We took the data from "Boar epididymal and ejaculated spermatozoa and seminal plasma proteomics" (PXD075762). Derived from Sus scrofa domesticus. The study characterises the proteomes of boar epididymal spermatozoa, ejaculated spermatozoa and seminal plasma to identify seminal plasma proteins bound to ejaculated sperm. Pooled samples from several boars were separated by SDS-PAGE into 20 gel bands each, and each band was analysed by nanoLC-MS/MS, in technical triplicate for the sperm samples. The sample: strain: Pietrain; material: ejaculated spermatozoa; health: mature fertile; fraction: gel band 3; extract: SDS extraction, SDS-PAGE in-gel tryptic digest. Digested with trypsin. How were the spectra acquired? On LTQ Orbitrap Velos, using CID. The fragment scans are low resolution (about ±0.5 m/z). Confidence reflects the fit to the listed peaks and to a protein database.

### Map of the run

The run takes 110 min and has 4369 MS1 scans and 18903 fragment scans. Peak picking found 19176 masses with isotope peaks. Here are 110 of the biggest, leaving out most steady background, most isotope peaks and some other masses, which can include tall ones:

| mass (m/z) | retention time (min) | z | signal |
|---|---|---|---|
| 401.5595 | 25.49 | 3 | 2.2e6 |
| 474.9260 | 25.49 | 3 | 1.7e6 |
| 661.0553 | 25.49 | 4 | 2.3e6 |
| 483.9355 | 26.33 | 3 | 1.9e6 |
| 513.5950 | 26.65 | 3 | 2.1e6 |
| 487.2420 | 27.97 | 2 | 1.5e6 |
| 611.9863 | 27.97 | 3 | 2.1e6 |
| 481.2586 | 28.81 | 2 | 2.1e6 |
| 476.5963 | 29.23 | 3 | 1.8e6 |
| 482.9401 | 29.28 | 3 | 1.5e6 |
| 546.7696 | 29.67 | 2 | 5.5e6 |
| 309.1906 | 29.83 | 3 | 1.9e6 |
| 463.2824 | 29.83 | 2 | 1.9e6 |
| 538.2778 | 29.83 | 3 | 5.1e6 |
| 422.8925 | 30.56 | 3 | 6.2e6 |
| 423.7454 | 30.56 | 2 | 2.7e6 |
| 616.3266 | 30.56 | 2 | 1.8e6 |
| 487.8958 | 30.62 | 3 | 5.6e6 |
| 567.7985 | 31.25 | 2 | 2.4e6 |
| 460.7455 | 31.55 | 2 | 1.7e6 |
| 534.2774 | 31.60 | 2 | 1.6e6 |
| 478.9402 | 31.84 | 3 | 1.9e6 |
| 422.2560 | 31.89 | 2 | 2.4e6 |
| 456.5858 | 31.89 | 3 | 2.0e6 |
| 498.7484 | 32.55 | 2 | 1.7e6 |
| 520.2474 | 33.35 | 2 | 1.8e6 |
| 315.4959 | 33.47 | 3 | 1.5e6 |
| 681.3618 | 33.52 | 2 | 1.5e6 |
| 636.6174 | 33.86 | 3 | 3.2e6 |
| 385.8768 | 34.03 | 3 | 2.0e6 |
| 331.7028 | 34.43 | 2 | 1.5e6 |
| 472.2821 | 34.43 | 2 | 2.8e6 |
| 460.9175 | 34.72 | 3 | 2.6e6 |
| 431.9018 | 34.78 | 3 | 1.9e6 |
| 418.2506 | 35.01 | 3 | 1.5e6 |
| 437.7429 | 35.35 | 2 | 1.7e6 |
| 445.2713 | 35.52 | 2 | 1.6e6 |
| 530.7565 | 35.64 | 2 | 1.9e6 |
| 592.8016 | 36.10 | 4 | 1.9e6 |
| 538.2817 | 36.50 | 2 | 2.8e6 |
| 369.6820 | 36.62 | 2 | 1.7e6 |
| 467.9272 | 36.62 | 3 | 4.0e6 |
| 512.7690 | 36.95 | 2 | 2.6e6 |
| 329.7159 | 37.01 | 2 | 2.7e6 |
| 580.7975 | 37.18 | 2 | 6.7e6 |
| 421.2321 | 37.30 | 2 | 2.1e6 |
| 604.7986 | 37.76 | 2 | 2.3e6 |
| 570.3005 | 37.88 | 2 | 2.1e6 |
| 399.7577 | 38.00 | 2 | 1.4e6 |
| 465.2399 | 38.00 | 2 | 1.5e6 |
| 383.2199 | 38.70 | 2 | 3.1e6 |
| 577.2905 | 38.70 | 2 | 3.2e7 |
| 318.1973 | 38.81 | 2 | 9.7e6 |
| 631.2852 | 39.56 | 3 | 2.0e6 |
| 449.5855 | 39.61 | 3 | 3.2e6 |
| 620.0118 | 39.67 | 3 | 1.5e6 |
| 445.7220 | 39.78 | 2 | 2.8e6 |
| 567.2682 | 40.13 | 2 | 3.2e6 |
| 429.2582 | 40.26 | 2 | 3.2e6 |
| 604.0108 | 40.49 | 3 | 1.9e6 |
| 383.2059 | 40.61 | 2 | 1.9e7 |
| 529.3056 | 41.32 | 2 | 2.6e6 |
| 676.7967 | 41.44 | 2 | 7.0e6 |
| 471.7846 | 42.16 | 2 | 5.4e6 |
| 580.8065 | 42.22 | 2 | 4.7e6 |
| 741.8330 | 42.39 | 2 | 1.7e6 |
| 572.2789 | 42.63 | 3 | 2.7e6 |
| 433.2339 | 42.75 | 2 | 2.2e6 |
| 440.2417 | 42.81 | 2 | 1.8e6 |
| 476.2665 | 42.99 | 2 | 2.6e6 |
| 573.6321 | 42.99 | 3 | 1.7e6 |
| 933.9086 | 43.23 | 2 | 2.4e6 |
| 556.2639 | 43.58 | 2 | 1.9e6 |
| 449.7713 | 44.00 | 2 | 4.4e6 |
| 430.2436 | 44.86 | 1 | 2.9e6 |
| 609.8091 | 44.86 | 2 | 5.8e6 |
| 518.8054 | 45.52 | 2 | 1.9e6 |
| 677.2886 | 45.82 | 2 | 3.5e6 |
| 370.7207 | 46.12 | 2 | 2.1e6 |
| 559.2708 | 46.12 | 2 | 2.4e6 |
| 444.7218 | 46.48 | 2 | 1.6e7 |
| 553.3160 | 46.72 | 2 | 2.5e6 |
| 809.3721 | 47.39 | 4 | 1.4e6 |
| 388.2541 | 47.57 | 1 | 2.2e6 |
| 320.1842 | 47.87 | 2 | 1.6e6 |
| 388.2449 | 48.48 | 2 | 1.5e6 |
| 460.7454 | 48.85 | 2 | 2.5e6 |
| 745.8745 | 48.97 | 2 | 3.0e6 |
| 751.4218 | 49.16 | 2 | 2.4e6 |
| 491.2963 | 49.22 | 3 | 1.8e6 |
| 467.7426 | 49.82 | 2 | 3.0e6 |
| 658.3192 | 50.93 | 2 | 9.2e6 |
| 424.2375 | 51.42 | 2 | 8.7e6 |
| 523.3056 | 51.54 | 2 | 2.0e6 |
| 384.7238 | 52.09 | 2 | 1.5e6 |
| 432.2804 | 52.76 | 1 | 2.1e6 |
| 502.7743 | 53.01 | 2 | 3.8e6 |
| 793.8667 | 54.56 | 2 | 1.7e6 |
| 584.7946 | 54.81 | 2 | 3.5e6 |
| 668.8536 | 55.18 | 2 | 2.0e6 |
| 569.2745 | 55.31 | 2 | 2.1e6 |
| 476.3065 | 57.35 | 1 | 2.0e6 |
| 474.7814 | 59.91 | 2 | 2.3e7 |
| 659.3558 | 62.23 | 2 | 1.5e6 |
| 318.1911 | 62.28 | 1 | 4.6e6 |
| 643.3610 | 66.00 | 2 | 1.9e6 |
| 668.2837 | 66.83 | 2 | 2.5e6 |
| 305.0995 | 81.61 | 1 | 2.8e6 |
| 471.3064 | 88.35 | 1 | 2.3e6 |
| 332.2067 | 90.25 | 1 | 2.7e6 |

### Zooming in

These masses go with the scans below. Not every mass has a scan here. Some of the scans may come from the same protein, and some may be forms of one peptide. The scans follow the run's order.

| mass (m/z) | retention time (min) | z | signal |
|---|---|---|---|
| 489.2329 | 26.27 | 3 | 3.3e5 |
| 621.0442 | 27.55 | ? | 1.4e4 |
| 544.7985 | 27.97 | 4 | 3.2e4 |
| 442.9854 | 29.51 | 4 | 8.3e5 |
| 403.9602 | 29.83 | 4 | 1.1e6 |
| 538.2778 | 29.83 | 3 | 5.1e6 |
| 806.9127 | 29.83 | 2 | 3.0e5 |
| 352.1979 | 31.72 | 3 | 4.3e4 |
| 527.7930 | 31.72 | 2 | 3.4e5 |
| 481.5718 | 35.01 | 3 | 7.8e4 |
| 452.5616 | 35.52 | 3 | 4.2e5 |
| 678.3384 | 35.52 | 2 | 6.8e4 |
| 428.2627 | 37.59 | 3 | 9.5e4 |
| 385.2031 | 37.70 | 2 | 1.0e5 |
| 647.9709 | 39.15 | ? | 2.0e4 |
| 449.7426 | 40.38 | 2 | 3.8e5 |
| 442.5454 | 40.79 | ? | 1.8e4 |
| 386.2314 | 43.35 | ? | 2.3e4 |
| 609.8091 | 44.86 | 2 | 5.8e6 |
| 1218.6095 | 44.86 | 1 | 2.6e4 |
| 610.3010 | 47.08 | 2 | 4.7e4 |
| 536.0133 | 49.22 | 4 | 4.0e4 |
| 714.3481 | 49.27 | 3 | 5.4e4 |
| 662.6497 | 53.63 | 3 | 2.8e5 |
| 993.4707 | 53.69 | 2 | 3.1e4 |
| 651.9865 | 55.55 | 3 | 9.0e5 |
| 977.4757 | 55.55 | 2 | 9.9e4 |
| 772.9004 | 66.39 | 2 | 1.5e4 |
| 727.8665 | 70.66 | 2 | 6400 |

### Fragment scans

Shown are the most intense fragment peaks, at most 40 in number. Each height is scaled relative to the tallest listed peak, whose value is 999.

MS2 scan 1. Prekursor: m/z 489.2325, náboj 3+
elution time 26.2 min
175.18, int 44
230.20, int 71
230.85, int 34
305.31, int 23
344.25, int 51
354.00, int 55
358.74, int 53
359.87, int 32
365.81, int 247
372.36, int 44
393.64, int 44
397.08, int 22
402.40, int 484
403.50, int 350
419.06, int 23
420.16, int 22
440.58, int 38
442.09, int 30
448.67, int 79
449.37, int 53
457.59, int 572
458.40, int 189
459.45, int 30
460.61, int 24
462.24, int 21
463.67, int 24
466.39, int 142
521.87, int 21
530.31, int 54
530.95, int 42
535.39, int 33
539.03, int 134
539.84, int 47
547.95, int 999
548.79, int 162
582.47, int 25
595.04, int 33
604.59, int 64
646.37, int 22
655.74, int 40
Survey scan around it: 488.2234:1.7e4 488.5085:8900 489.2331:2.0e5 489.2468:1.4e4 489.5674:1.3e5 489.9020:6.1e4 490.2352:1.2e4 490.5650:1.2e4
Assigned peaks: y1+ +R 175.18 | y6++ 358.74 | y7++ +S 402.40 | y8++ +Q 466.39 | y9++ +Y 547.95 | y9+++ 365.81 | y9-H2O++ 539.03
Top candidate: C(+39.99)DIYQSKEAGRR
Reliability: moderate, 75%

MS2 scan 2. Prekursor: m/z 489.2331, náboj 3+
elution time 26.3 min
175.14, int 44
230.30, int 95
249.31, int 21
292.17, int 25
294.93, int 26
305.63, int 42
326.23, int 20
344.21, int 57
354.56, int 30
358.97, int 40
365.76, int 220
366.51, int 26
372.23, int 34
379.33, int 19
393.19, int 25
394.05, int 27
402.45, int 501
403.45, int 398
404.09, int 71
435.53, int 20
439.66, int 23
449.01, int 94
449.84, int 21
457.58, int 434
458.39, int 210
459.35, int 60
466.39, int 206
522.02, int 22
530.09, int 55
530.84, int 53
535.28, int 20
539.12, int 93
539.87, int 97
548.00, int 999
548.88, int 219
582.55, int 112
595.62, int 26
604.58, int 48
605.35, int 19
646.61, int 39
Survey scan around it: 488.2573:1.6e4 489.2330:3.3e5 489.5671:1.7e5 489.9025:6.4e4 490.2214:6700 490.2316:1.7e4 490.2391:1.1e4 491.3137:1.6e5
Assigned peaks: y1+ +R 175.14 | y4++ +AGR 230.30 | y6++ +KE 358.97 | y7++ +S 402.45 | y8++ +Q 466.39 | y9++ +Y 548.00 | y9+++ 365.76 | y10++ +I 604.58 | b3+ +C(+39.99)DI 372.23 | b4+ +Y 535.28 | b9++ 539.87 | a3+ 344.21
Top candidate: C(+39.99)DIYQSKEAGRR
Reliability: moderate, 75%

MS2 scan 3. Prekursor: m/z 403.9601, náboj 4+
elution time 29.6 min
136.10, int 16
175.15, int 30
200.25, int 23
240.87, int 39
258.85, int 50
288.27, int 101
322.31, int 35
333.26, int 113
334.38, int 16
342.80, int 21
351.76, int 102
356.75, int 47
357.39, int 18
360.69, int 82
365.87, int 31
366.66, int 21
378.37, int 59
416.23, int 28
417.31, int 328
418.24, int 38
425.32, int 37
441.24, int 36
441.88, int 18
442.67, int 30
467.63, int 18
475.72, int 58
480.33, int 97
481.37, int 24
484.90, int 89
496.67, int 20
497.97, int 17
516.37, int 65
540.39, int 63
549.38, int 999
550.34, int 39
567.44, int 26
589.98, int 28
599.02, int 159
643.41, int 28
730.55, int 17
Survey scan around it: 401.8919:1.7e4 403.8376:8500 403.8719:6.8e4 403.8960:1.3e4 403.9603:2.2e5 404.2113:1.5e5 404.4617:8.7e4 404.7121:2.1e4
Assigned peaks: y1+ +R 175.15 | y2+ +L 288.27 | y3+ +E 417.31 | y4+ +V 516.37 | y4++ 258.85 | b8++ 441.24 | b9++ +S 484.90 | b11++ +EV 599.02 | b13+++ +EL 480.33 | b5+ or b10++ 549.38 | y3+ iso1 418.24
Top candidate: THRGPQFGSEVELR
Reliability: very high, 99%

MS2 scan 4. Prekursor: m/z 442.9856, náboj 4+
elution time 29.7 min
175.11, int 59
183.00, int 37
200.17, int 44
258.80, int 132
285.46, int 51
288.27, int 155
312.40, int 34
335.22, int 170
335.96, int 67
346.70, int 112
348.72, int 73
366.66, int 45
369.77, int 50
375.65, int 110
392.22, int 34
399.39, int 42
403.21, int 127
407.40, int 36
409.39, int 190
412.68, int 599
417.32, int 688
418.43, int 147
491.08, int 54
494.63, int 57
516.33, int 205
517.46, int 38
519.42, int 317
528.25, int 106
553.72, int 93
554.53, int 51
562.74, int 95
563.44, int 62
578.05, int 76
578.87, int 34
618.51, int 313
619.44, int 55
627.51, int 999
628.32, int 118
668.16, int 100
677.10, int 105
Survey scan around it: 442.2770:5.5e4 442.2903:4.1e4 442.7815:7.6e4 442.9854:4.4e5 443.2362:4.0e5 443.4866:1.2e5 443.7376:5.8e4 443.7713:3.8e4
Compared with scan 3, the neutral mass is about 156.10 Da heavier. Recurring here: scan 3's y1+, y2+, y3+, y4+ and y4++. Shifted by that mass, divided by the ion's charge: scan 3's b8++ to 519.42 (b9++ here), b9++ to 562.74 (b10++ here), b11++ to 677.10 (b12++ here).
Assigned peaks: y1+ +R 175.11 | y2+ +L 288.27 | y3+ +E 417.32 | y4+ +V 516.33 | y4++ 258.80 | b8++ 491.08 | b9++ +G 519.42 | b9+++ 346.70 | b10++ +S 562.74 | b10+++ 375.65 | b11++ +E 627.51 | b12++ +V 677.10 | b10-H2O++ 553.72 | b11-H2O++ 618.51 | b12-H2O++ 668.16 | y3+ iso1 418.43 | y4+ iso1 517.46
Top candidate: RTHRGPQFGSEVELR
Reliability: very high, 99%

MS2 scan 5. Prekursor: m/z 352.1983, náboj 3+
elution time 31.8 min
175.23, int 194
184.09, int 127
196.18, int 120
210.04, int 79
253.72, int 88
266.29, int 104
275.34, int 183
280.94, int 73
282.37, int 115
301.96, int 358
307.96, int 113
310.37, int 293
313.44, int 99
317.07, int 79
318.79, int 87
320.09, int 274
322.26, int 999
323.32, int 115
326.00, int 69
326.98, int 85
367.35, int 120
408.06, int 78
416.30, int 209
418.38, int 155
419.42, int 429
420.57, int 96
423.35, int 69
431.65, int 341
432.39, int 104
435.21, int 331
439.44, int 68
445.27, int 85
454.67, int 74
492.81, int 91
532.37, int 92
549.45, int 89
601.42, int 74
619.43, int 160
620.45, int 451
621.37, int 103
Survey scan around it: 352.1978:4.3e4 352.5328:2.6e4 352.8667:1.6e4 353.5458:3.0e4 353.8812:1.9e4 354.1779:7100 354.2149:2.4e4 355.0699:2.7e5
Assigned peaks: y1+ +R 175.23 | y2+ +F 322.26 | y3+ +I 435.21 | y4+ +N 549.45 | y4++ 275.34 | y5++ +S 318.79 | b2+ +RY 320.09 | b3+ +V 419.42 | b4++ +S 253.72 | b5+ +N 620.45 | b6++ +I 367.35 | y3-NH3+ 418.38 | b5-H2O++ 301.96 | b3+ iso1 420.57 | b5+ iso1 621.37
Top candidate: RYVSNIFR
Reliability: very high, 99%

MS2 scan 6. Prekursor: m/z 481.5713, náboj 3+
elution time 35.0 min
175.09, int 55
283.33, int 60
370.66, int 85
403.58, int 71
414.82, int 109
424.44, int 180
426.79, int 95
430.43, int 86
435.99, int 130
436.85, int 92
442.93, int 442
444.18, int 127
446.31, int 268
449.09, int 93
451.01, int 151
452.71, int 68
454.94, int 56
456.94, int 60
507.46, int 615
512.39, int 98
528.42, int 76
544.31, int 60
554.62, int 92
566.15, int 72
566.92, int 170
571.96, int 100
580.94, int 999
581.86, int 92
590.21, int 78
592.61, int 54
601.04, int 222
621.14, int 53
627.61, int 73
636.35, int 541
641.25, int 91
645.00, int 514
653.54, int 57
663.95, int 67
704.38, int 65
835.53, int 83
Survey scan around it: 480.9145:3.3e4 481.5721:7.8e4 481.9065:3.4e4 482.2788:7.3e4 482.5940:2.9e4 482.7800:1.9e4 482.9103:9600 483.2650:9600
Assigned peaks: y4+ 512.39 | y5+ +E 641.25 | y6++ +V 370.66 | y9++ +GSE 507.46 | y10++ +F 580.94 | y11++ +Q 645.00 | b3+ +GPQ 283.33 | b11++ 601.04 | y10-H2O++ 571.96 | b4+ or y11+++ 430.43
Top candidate: GPQFGSEVELRHS
Reliability: very high, 99%

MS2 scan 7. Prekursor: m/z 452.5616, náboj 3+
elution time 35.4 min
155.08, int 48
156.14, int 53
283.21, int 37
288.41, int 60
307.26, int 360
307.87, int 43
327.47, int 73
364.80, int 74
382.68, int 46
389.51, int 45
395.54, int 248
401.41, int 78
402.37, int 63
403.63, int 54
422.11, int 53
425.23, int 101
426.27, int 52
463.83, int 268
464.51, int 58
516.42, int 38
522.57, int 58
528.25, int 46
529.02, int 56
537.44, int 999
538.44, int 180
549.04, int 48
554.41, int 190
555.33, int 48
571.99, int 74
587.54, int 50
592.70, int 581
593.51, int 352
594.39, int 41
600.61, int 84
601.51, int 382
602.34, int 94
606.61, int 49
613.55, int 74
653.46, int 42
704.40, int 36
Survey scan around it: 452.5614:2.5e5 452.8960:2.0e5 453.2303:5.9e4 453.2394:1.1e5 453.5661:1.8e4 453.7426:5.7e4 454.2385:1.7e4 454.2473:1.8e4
Relative to scan 6, this peptide measures about 87.03 Da lighter. Recurring here: that scan's b3+. Shifted by that mass, divided by the ion's charge: that scan's y4+ to 425.23 (y3+ here), y5+ to 554.41 (y4+ here), y9++ to 463.83 (y8++ here), y10++ to 537.44 (y9++ here), y11++ to 601.51 (y10++ here).
Assigned peaks: y1+ +H 156.14 | y3+ +LR 425.23 | y4+ +E 554.41 | y5+ +V 653.46 | y8++ +GSE 463.83 | y9++ +F 537.44 | y10++ +Q 601.51 | b2+ +GP 155.08 | b3+ +Q 283.21 | y4+ iso1 555.33
Top candidate: GPQFGSEVELRH
Reliability: very high, 99%

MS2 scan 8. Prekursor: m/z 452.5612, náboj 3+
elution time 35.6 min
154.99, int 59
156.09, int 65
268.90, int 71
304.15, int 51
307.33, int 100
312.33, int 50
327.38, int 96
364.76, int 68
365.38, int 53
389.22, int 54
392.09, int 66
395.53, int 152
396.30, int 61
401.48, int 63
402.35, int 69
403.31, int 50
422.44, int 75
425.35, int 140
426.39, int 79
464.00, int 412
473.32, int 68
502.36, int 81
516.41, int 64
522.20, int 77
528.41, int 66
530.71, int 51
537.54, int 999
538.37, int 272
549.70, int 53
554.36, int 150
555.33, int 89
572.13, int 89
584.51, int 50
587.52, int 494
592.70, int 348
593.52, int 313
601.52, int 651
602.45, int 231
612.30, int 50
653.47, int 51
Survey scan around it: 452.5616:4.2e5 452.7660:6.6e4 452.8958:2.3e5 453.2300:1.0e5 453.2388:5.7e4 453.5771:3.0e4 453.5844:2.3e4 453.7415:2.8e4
The same precursor as scan 7 and at about the same time. Shared peaks include scan 7's b2+, y1+, y3+, y4+, y5+, y8++, y9++ and y10++.
Assigned peaks: y1+ +H 156.09 | y2+ +R 312.33 | y3+ +L 425.35 | y4+ +E 554.36 | y5+ +V 653.47 | y5++ 327.38 | y8++ +GSE 464.00 | y9++ +F 537.54 | y10++ +Q 601.52 | b2+ +GP 154.99
Top candidate: GPQFGSEVELRH
Reliability: very high, 99%

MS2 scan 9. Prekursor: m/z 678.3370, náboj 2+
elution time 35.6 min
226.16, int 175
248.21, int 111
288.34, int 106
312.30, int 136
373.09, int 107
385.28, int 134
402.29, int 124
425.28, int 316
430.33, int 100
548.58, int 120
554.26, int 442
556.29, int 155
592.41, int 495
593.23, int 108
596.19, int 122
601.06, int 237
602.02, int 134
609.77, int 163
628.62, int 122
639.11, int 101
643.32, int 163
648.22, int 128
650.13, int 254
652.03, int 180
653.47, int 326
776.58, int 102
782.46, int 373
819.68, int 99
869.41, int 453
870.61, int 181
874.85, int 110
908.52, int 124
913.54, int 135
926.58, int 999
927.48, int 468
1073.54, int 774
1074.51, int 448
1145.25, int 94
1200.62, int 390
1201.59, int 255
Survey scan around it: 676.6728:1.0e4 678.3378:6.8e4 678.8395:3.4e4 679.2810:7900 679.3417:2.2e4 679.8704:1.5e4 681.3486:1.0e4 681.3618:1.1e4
Same neutral mass as scan 8, in a different charge state and at about the same time. The peaks in common include that scan's y2+, y3+, y4+ and y5+.
Assigned peaks: y2+ +RH 312.30 | y3+ +L 425.28 | y4+ +E 554.26 | y5+ +V 653.47 | y6+ +E 782.46 | y7+ +S 869.41 | y8+ +G 926.58 | y9+ +F 1073.54 | y10+ +Q 1201.59 | y11++ +P 650.13 | b4+ 430.33 | b11+ 1200.62 | y8-H2O+ 908.52 | b6-H2O+ 556.29 | a4+ 402.29 | y7+ iso1 870.61 | y8+ iso1 927.48 | y9+ iso1 1074.51
Top candidate: GPQFGSEVELRH
Reliability: very high, 99%

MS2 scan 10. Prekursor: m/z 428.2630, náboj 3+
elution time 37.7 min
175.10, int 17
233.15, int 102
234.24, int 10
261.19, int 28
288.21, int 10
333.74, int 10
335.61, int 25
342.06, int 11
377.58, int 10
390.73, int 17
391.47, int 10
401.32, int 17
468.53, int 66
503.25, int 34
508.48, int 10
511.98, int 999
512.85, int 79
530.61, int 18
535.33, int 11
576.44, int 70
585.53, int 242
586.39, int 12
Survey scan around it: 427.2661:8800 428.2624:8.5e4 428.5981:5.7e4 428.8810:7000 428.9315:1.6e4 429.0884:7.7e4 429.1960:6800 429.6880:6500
Assigned peaks: y7++ 468.53 | y8++ +S 511.98 | y9++ +F 585.53 | b2+ +LF 261.19 | y9-H2O++ 576.44 | a2+ 233.15
Top candidate: LFSIRHQILR
Reliability: very high, 99%

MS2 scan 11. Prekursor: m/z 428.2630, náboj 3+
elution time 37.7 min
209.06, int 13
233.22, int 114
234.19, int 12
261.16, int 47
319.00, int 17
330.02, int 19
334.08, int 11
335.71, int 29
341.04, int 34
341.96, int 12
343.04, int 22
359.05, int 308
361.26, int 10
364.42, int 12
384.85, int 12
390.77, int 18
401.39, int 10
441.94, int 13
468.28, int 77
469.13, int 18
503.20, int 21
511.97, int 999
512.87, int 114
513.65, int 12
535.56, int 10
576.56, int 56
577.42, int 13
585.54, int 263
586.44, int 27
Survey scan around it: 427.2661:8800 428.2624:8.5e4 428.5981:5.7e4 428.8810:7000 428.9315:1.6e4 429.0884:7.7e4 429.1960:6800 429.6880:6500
Same precursor as scan 10 and at about the same time. Shared peaks include that scan's b2+, y7++, y8++ and y9++.
Assigned peaks: y7++ 468.28 | y8++ +S 511.97 | y9++ +F 585.54 | b2+ +LF 261.16 | y9-H2O++ 576.56 | a2+ 233.22
Top candidate: LFSIRHQILR
Reliability: very high, 99%

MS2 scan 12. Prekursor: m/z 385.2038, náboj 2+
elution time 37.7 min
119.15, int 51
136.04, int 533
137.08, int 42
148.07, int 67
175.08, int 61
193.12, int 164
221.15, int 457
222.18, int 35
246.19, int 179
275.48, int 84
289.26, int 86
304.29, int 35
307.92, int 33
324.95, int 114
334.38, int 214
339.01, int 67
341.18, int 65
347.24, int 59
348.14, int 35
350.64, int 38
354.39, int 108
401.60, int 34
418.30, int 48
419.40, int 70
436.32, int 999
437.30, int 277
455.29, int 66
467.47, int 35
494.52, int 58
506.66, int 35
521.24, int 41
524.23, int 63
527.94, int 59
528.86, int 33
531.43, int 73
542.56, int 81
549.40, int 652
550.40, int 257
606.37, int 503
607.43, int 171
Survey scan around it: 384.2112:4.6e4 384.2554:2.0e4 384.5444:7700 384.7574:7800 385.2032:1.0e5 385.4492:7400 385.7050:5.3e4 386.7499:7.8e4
Assigned peaks: y1+ +R 175.08 | y3+ +GG 289.26 | y4+ +F 436.32 | y5+ +I 549.40 | y5++ 275.48 | b2+ +GY 221.15 | b3+ +I 334.38 | y4-H2O+ 418.30 | a2+ 193.12 | imm(Y) 136.04 | y4+ iso1 437.30 | y5+ iso1 550.40
Top candidate: GYIFGGR
Reliability: moderate, 70%

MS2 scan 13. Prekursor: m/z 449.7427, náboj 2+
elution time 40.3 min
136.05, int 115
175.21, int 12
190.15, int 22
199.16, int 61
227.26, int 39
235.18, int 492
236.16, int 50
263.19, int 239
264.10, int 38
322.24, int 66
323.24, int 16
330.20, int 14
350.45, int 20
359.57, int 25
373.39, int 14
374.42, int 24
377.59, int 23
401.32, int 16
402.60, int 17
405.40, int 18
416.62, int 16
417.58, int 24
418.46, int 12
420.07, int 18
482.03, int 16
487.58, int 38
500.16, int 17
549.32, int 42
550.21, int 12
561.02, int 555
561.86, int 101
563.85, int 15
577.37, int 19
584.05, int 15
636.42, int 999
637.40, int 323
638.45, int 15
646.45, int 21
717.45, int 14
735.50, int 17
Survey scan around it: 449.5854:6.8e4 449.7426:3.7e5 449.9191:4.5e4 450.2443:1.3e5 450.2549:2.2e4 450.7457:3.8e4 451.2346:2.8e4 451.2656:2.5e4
Assigned peaks: y5+ 636.42 | b2+ +YV 263.19 | a2+ 235.18 | y5+ iso1 637.40
Top candidate: YVSNIFR
Reliability: very high, 98%

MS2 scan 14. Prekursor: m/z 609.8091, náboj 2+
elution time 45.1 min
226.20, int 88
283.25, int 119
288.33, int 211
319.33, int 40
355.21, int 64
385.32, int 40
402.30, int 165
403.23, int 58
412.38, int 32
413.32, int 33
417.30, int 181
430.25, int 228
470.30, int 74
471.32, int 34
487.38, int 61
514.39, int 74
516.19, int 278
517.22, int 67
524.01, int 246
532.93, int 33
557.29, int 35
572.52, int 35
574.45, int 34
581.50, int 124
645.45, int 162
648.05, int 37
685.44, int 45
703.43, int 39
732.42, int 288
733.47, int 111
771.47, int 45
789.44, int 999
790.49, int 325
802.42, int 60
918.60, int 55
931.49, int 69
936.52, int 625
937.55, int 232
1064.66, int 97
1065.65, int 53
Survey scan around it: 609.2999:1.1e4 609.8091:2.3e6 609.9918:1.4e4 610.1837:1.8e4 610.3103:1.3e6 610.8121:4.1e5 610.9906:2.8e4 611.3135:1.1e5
Relative to scan 9, the neutral mass is about 137.06 Da lighter. Shared peaks include scan 9's b4+. Moved by the same mass: scan 9's y3+ to 288.33 (y2+ here), y4+ to 417.30 (y3+ here), y5+ to 516.19 (y4+ here), y6+ to 645.45 (y5+ here), y7+ to 732.42 (y6+ here).
Assigned peaks: y2+ +LR 288.33 | y3+ +E 417.30 | y4+ +V 516.19 | y5+ +E 645.45 | y6+ +S 732.42 | y7+ +G 789.44 | y8+ +F 936.52 | y9+ +Q 1064.66 | y9++ 532.93 | y10++ +P 581.50 | b3+ +GPQ 283.25 | b4+ +F 430.25 | b5+ +G 487.38 | b6+ +S 574.45 | b7+ +E 703.43 | b8+ +V 802.42 | b9+ +E 931.49 | y7-H2O+ 771.47 | y8-H2O+ 918.60 | y9-H2O++ 524.01 | b4-H2O+ 412.38 | b4-NH3+ 413.32 | b5-NH3+ 470.30 | b6-NH3+ 557.29 | b7-H2O+ 685.44 | a4+ 402.30 | y4+ iso1 517.22 | y6+ iso1 733.47 | y7+ iso1 790.49 | y8+ iso1 937.55 | y9+ iso1 1065.65
Top candidate: GPQFGSEVELR
Reliability: very high, 99%

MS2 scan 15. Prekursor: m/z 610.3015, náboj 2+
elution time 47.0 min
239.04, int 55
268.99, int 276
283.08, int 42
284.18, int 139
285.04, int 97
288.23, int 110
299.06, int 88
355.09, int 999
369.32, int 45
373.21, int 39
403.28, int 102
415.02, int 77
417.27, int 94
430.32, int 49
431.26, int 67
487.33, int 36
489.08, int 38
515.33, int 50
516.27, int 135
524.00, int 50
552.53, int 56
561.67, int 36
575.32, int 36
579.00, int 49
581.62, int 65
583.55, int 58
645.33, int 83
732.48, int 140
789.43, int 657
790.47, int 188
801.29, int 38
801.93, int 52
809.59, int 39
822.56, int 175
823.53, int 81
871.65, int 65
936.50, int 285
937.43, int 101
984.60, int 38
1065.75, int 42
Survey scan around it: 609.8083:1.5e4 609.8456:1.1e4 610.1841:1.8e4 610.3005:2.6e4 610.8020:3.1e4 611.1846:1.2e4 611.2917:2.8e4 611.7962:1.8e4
Relative to scan 14, the neutral mass is about 0.98 Da heavier. The peaks in common include scan 14's y2+, y3+, y4+, y5+, y6+, y7+ and y8+.
Assigned peaks: y2+ +LR 288.23 | y3+ +E 417.27 | y4+ +V 516.27 | y5+ +E 645.33 | y6+ +S 732.48 | y7+ +G 789.43 | y8+ +F 936.50 | b3+ +GPQ(+0.98) 284.18 | b4+ +F 431.26 | b6+ +GS 575.32 | a4+ 403.28 | y7+ iso1 790.47 | y8+ iso1 937.43
Top candidate: GPQ(+0.98)FGSEVELR
Reliability: high, 95%

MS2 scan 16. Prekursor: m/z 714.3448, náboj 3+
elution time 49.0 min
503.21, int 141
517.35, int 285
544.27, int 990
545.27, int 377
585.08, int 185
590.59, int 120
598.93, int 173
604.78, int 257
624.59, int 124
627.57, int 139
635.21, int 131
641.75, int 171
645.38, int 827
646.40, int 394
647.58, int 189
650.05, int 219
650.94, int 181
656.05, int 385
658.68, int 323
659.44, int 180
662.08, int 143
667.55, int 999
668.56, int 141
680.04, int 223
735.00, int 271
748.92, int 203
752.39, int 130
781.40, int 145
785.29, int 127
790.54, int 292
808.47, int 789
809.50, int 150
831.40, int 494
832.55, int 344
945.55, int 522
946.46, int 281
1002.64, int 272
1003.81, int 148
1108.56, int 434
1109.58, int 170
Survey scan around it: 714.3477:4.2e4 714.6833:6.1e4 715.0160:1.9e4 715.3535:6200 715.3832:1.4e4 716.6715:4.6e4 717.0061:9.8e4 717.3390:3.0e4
Assigned peaks: y5+ 544.27 | y6+ +T 645.38 | y7+ +W 831.40 | y8+ +N 945.55 | y9+ +Y 1108.56 | y11++ +PQ 667.55 | y17++ 1002.64 | b7+ 808.47 | b9++ +PQ 517.35 | b10++ +Y 598.93 | b11++ +N 656.05 | b12++ +W 748.92 | y5+ iso1 545.27 | y6+ iso1 646.40 | b7+ iso1 809.50 | y8+ iso1 946.46 | y9+ iso1 1109.58
Top candidate: HGEKLGWPQYNWTPNSAR
Reliability: high, 90%

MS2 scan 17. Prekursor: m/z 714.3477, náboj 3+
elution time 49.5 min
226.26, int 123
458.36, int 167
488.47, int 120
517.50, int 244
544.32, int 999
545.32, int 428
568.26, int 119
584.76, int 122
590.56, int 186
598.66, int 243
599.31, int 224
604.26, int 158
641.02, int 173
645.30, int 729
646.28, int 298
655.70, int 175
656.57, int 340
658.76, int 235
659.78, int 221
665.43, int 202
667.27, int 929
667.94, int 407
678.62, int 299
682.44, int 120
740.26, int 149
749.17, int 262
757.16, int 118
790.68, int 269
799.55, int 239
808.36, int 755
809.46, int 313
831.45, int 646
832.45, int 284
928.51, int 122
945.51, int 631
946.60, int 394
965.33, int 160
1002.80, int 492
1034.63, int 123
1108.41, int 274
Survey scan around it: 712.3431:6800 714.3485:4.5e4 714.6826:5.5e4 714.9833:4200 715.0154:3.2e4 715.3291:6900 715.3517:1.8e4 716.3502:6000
Same precursor as scan 16. The peaks in common include that scan's b12++, y5+, y6+, y7+, y8+, y9+, y11++ and y17++.
Assigned peaks: y5+ 544.32 | y6+ +T 645.30 | y7+ +W 831.45 | y8+ +N 945.51 | y9+ +Y 1108.41 | y11++ +PQ 667.27 | y17++ 1002.80 | b7+ 808.36 | b9++ +PQ 517.50 | b10++ +Y 598.66 | b11++ +N 655.70 | b12++ +W 749.17 | b13++ +T 799.55 | y8-NH3+ 928.51 | y5+ iso1 545.32 | y6+ iso1 646.28 | b7+ iso1 809.46 | y7+ iso1 832.45 | y8+ iso1 946.60
Top candidate: HGEKLGWPQYNWTPNSAR
Reliability: high, 90%

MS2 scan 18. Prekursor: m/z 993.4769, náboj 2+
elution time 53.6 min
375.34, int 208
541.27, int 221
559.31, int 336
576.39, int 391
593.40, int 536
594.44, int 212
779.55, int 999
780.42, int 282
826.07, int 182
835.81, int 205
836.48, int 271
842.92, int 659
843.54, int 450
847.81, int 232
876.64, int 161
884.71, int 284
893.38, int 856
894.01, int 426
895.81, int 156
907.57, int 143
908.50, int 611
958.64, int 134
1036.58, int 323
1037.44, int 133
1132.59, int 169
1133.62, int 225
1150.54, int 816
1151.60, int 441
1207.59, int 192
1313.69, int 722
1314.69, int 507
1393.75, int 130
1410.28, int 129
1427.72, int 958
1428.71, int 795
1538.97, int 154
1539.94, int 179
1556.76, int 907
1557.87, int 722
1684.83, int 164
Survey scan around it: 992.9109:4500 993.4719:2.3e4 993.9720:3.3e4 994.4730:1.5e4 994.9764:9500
Assigned peaks: y3+ +SLR 375.34 | y4+ +W(+31.99) 593.40 | y5+ +W 779.55 | y6+ +E 908.50 | y7+ +Q 1036.58 | y8+ +N 1150.54 | y9+ +Y 1313.69 | y10+ +N 1427.72 | y11+ +E 1556.76 | y12+ +K 1684.83 | y12++ 842.92 | y13++ +T 893.38 | b5+ 559.31 | b7+ +NY 836.48 | b10+ +NQE 1207.59 | b11+ +W 1393.75 | y8-H2O+ 1132.59 | y8-NH3+ 1133.62 | y13-H2O++ 884.71 | b5-H2O+ 541.27 | y4+ iso1 594.44 | y5+ iso1 780.42 | y7+ iso1 1037.44 | y8+ iso1 1151.60 | y9+ iso1 1314.69 | y10+ iso1 1428.71 | y11+ iso1 1557.87
Top candidate: SITKENYNQEWW(+31.99)SLR
Reliability: high, 85%

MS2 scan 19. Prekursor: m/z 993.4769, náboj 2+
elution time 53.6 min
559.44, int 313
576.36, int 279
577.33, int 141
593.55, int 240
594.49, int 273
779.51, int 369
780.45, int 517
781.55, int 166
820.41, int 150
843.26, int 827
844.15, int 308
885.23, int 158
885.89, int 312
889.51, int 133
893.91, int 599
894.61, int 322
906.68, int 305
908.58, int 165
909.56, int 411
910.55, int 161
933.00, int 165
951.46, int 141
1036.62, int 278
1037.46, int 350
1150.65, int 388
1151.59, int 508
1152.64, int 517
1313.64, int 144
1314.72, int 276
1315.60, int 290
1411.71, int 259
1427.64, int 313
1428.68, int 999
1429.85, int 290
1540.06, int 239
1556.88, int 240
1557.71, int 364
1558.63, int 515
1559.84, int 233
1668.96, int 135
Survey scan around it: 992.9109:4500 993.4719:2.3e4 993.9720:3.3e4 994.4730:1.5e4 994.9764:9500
Same precursor as scan 18 and at about the same time. Recurring here: that scan's y5+, y6+, y7+, y8+, y9+, y10+, y11+ and y12++.
Assigned peaks: y4+ 593.55 | y5+ +W 779.51 | y6+ +E 908.58 | y7+ +Q 1036.62 | y8+ +N 1150.65 | y9+ +Y 1313.64 | y10+ +N 1427.64 | y11+ +E 1556.88 | y12++ +K 843.26 | y13++ +T 893.91 | b5+ 559.44 | b14++ 906.68
Top candidate: SITKENYNQEWW(+31.99)SLR
Reliability: moderate, 70%
Alternative assignments: SITKENYNQEW(+31.99)WSLR - very low, 15%
These differ only in where the modification sits.

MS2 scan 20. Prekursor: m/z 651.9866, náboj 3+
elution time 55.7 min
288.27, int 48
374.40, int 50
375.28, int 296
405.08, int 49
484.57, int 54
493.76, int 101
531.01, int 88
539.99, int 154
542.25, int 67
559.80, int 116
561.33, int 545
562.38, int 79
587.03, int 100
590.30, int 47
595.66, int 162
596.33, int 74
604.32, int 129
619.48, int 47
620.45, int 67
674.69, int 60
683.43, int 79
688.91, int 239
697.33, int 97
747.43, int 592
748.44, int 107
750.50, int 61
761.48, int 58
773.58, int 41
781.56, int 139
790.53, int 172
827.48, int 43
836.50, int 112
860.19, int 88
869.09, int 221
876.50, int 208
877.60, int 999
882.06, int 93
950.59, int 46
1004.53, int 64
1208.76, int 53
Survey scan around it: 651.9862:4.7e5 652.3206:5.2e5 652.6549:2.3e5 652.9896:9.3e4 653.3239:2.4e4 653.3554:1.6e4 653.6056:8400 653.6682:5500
Compared with scan 18, the neutral mass is about 32.00 Da lighter. Recurring here: that scan's b7+ and y3+. Shifted by that mass, divided by the ion's charge: that scan's y4+ to 561.33, y5+ to 747.43, y6+ to 876.50, y7+ to 1004.53, y13++ to 877.60.
Assigned peaks: y2+ +LR 288.27 | y3+ +S 375.28 | y4+ +W 561.33 | y5+ +W 747.43 | y5++ 374.40 | y6+ +E 876.50 | y7+ +Q 1004.53 | y8++ +N 559.80 | y13++ 877.60 | b7+ 836.50 | b8+ +N 950.59 | b9++ +Q 539.99 | b10++ +E 604.32 | b11++ +W 697.33 | b12++ +W 790.53 | y7-H2O++ 493.76 | b5-NH3+ 542.25 | b9-H2O++ 531.01 | b12-H2O++ 781.56 | b10-H2O++ or b10-NH3++ 595.66 | y4+ iso1 562.38 | y5+ iso1 748.44
Top candidate: SITKENYNQEWWSLR
Reliability: very high, 99%

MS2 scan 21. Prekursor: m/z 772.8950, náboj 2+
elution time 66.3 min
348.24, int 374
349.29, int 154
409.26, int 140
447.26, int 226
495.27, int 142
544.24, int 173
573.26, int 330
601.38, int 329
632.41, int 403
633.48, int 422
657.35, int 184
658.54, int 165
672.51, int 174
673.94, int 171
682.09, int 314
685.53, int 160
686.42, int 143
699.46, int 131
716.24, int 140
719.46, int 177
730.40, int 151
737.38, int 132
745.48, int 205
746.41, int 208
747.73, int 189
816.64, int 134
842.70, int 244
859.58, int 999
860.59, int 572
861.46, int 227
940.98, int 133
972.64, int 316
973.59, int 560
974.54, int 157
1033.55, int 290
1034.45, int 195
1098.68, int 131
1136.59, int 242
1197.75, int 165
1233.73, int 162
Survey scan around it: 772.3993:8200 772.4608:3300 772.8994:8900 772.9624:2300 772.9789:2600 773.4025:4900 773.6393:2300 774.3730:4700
Assigned peaks: y3+ +SNK 348.24 | y4+ +V 447.26 | y6+ +NA 632.41 | y7+ +L 745.48 | y9+ +IN(+0.98) 973.59 | y10+ +Y 1136.59 | y12++ +FN 699.46 | b3+ +FFN 409.26 | b5+ +YI 685.53 | b9+ 1098.68 | b10+ +V 1197.75 | y11-NH3+ 1233.73 | a4+ 544.24 | a5+ 657.35 | y9+ iso1 974.54
Top candidate: FFNYIN(+0.98)LNAVSNK
Reliability: low, 45%
Alternative assignments: FFNYINLN(+0.98)AVSNK - very low, 25%; FFN(+0.98)YINLNAVSNK - very low, 15%
These differ only in where the modification sits.

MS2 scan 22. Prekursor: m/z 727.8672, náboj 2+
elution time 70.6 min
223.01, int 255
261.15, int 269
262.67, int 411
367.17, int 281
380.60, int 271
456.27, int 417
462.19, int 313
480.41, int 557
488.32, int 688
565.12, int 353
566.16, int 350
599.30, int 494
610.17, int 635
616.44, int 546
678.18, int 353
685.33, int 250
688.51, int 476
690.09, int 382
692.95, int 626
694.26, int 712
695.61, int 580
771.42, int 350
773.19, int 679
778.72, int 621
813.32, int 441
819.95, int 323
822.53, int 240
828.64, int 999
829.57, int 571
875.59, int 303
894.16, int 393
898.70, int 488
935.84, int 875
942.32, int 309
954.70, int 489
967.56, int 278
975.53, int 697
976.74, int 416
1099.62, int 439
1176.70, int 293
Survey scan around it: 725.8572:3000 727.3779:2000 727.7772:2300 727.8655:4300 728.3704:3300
Assigned peaks: y4+ 488.32 | y5+ +Q 616.44 | y7+ +VL 828.64 | y8+ +F 975.53 | y10+ +NS 1176.70 | b4+ 480.41 | b8+ 967.56 | b4-H2O+ 462.19 | b7-NH3+ 822.53 | y2+ or b2-H2O+ 261.15 | y7+ iso1 829.57
Top candidate: N(+0.98)YNSFVLQNLNK
Reliability: moderate, 70%
Alternative assignments: NYN(+0.98)SFVLQNLNK - very low, 25%
These differ only in where the modification sits.

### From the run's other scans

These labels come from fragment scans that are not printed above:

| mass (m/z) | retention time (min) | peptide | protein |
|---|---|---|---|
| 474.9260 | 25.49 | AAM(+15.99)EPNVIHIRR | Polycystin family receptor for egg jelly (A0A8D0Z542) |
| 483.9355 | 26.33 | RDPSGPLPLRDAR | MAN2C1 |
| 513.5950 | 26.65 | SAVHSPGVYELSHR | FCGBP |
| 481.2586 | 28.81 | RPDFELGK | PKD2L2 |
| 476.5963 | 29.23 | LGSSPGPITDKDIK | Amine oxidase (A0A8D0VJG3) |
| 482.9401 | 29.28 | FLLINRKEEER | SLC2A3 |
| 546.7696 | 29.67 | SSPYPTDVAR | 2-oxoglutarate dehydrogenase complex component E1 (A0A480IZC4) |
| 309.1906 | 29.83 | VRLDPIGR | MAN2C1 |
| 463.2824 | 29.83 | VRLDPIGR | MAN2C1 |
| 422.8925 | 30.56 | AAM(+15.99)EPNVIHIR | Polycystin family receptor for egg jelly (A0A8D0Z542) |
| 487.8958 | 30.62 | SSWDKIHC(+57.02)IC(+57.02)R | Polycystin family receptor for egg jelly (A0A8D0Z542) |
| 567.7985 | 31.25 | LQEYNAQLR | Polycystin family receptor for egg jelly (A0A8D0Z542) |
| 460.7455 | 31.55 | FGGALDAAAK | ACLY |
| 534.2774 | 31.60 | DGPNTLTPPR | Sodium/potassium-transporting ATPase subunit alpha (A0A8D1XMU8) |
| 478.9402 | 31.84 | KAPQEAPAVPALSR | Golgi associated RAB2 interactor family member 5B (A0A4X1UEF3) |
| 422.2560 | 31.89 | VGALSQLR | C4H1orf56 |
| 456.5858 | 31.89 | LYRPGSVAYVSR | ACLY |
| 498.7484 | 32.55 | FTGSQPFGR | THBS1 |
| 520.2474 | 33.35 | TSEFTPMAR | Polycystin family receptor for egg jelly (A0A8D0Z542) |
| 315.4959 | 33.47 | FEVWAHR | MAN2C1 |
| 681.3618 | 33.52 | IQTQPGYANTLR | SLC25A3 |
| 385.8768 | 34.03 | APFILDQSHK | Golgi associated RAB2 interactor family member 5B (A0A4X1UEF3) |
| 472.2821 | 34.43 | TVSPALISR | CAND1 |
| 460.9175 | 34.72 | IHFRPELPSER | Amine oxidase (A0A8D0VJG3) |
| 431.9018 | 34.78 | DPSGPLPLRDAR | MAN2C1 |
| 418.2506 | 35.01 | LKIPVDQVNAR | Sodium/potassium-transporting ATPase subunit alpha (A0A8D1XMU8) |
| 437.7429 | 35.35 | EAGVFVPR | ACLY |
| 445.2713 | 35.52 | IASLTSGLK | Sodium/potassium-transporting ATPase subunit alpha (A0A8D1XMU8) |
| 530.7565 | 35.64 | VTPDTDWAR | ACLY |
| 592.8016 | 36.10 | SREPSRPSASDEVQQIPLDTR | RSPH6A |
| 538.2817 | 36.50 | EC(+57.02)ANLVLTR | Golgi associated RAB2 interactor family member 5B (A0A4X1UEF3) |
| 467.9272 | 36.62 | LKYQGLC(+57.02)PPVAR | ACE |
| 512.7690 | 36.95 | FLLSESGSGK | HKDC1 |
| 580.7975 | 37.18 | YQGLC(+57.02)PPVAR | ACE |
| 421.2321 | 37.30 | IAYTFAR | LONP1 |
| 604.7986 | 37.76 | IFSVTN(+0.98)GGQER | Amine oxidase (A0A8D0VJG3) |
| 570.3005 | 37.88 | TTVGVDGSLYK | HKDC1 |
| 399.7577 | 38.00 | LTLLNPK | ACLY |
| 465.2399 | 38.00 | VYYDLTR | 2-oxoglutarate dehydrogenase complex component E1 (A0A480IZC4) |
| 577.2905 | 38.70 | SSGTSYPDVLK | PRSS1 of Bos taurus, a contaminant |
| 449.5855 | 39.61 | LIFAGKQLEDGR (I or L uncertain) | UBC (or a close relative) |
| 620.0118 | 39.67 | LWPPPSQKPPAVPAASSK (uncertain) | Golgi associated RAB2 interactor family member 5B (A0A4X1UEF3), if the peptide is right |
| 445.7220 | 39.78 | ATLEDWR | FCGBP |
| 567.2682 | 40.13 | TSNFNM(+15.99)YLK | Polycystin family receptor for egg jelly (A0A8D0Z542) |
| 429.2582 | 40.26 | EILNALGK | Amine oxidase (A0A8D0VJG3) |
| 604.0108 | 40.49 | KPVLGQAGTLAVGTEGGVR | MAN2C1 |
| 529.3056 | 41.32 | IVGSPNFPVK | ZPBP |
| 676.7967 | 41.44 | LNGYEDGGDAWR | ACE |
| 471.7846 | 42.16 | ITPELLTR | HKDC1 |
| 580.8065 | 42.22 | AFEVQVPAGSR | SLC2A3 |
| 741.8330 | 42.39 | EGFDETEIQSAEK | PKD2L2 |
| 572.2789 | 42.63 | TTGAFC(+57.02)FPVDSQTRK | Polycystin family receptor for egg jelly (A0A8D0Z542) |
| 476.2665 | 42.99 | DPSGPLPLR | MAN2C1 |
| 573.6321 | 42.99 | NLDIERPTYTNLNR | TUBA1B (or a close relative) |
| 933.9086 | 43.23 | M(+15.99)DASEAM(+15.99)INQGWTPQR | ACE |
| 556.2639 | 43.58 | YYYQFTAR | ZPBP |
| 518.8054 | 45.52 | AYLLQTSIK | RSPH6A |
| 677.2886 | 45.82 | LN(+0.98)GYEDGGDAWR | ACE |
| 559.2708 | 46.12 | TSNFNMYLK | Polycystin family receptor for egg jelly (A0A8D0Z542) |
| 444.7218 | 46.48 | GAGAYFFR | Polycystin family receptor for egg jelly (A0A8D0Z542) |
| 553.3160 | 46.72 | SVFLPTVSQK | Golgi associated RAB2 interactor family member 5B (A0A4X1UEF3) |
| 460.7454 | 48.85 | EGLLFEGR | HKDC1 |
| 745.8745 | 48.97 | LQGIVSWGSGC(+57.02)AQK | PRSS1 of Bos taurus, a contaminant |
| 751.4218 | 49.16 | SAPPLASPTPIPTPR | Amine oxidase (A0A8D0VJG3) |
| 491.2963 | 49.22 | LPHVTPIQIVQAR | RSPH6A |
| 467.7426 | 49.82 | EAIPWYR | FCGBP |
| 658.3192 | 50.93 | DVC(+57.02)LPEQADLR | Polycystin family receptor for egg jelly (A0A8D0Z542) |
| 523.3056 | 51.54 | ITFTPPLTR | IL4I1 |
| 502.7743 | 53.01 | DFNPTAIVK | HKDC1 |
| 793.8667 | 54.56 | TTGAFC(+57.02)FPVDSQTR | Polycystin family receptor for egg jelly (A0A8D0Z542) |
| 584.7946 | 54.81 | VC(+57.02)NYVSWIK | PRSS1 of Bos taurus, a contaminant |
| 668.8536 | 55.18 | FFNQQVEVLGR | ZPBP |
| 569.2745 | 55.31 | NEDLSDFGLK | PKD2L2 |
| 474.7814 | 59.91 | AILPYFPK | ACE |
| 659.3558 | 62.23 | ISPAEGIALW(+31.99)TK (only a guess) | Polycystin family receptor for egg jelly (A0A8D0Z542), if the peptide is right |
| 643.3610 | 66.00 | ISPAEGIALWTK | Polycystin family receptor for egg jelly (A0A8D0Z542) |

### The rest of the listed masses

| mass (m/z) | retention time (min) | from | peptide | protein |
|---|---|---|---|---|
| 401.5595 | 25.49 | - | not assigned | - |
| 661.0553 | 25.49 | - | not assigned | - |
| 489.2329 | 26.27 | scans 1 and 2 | C(+39.99)DIYQSKEAGRR (uncertain) | ACE, if the peptide is right |
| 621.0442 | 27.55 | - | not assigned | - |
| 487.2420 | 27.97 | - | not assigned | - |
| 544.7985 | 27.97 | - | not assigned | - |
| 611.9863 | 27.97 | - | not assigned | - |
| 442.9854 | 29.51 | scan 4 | RTHRGPQFGSEVELR | ACE |
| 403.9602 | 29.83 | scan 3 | THRGPQFGSEVELR | ACE |
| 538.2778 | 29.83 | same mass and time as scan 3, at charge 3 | THRGPQFGSEVELR | ACE |
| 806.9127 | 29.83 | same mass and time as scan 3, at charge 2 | THRGPQFGSEVELR | ACE |
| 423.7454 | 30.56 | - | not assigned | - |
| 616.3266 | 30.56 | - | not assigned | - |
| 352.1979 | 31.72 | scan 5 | RYVSNIFR | CCIN |
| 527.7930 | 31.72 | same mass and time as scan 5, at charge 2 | RYVSNIFR | CCIN |
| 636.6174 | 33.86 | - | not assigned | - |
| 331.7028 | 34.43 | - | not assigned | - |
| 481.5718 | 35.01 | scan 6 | GPQFGSEVELRHS | ACE |
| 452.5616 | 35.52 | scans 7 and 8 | GPQFGSEVELRH | ACE |
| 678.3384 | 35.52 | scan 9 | GPQFGSEVELRH | ACE |
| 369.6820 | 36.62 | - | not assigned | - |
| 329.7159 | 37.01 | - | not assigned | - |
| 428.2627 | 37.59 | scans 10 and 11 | LFSIRHQILR | ACE |
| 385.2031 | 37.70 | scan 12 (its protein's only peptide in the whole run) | GYIFGGR (uncertain) | KLHDC1, if the peptide is right (rests on one peptide) |
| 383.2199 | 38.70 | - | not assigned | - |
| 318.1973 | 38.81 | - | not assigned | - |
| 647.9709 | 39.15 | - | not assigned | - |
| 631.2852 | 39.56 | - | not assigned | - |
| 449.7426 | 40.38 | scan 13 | YVSNIFR | CCIN |
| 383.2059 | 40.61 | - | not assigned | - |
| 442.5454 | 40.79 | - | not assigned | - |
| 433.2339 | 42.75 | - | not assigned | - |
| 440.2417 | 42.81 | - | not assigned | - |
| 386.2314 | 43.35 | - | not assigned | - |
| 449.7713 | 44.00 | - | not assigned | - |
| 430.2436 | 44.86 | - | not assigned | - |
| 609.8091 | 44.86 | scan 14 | GPQFGSEVELR | ACE |
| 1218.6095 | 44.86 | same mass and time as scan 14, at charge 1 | GPQFGSEVELR | ACE |
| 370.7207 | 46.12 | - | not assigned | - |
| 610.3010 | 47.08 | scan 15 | GPQ(+0.98)FGSEVELR | ACE |
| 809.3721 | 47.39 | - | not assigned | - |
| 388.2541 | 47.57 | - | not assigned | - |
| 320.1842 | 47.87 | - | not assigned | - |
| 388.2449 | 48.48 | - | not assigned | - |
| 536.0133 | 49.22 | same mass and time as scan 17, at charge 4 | HGEKLGWPQYNWTPNSAR | ACE |
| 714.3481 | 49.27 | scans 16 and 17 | HGEKLGWPQYNWTPNSAR | ACE |
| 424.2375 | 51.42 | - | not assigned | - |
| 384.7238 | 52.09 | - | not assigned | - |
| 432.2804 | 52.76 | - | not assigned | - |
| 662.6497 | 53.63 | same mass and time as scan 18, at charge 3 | SITKENYNQEWW(+31.99)SLR | ACE |
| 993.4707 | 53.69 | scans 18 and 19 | SITKENYNQEWW(+31.99)SLR | ACE |
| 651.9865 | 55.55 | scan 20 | SITKENYNQEWWSLR | ACE |
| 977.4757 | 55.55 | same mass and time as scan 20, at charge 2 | SITKENYNQEWWSLR | ACE |
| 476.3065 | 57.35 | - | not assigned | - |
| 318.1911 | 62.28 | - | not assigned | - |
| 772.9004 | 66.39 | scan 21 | FFNYIN(+0.98)LNAVSNK (site uncertain) | CCIN |
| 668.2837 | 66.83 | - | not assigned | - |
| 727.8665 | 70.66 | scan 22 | N(+0.98)YNSFVLQNLNK (site uncertain) | CCIN |
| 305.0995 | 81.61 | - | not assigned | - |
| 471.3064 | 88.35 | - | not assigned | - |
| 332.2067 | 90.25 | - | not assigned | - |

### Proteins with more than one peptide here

- Scans 3, 4, 6, 7, 8, 9, 10, 11, 14, 15, 16, 17, 18, 19 and 20: 8 peptides of Angiotensin-converting enzyme (ACE, F1RRW5). These scans cover residues 1083-1097, 1218-1235 and 1283-1309 of its 1309 residues. Scans 1 and 2 may belong here too.
- Scans 5, 13, 21 and 22: 4 peptides of Calicin (CCIN, F1ST87). These scans cover residues 9-20, 219-231 and 388-395 of its 588 residues.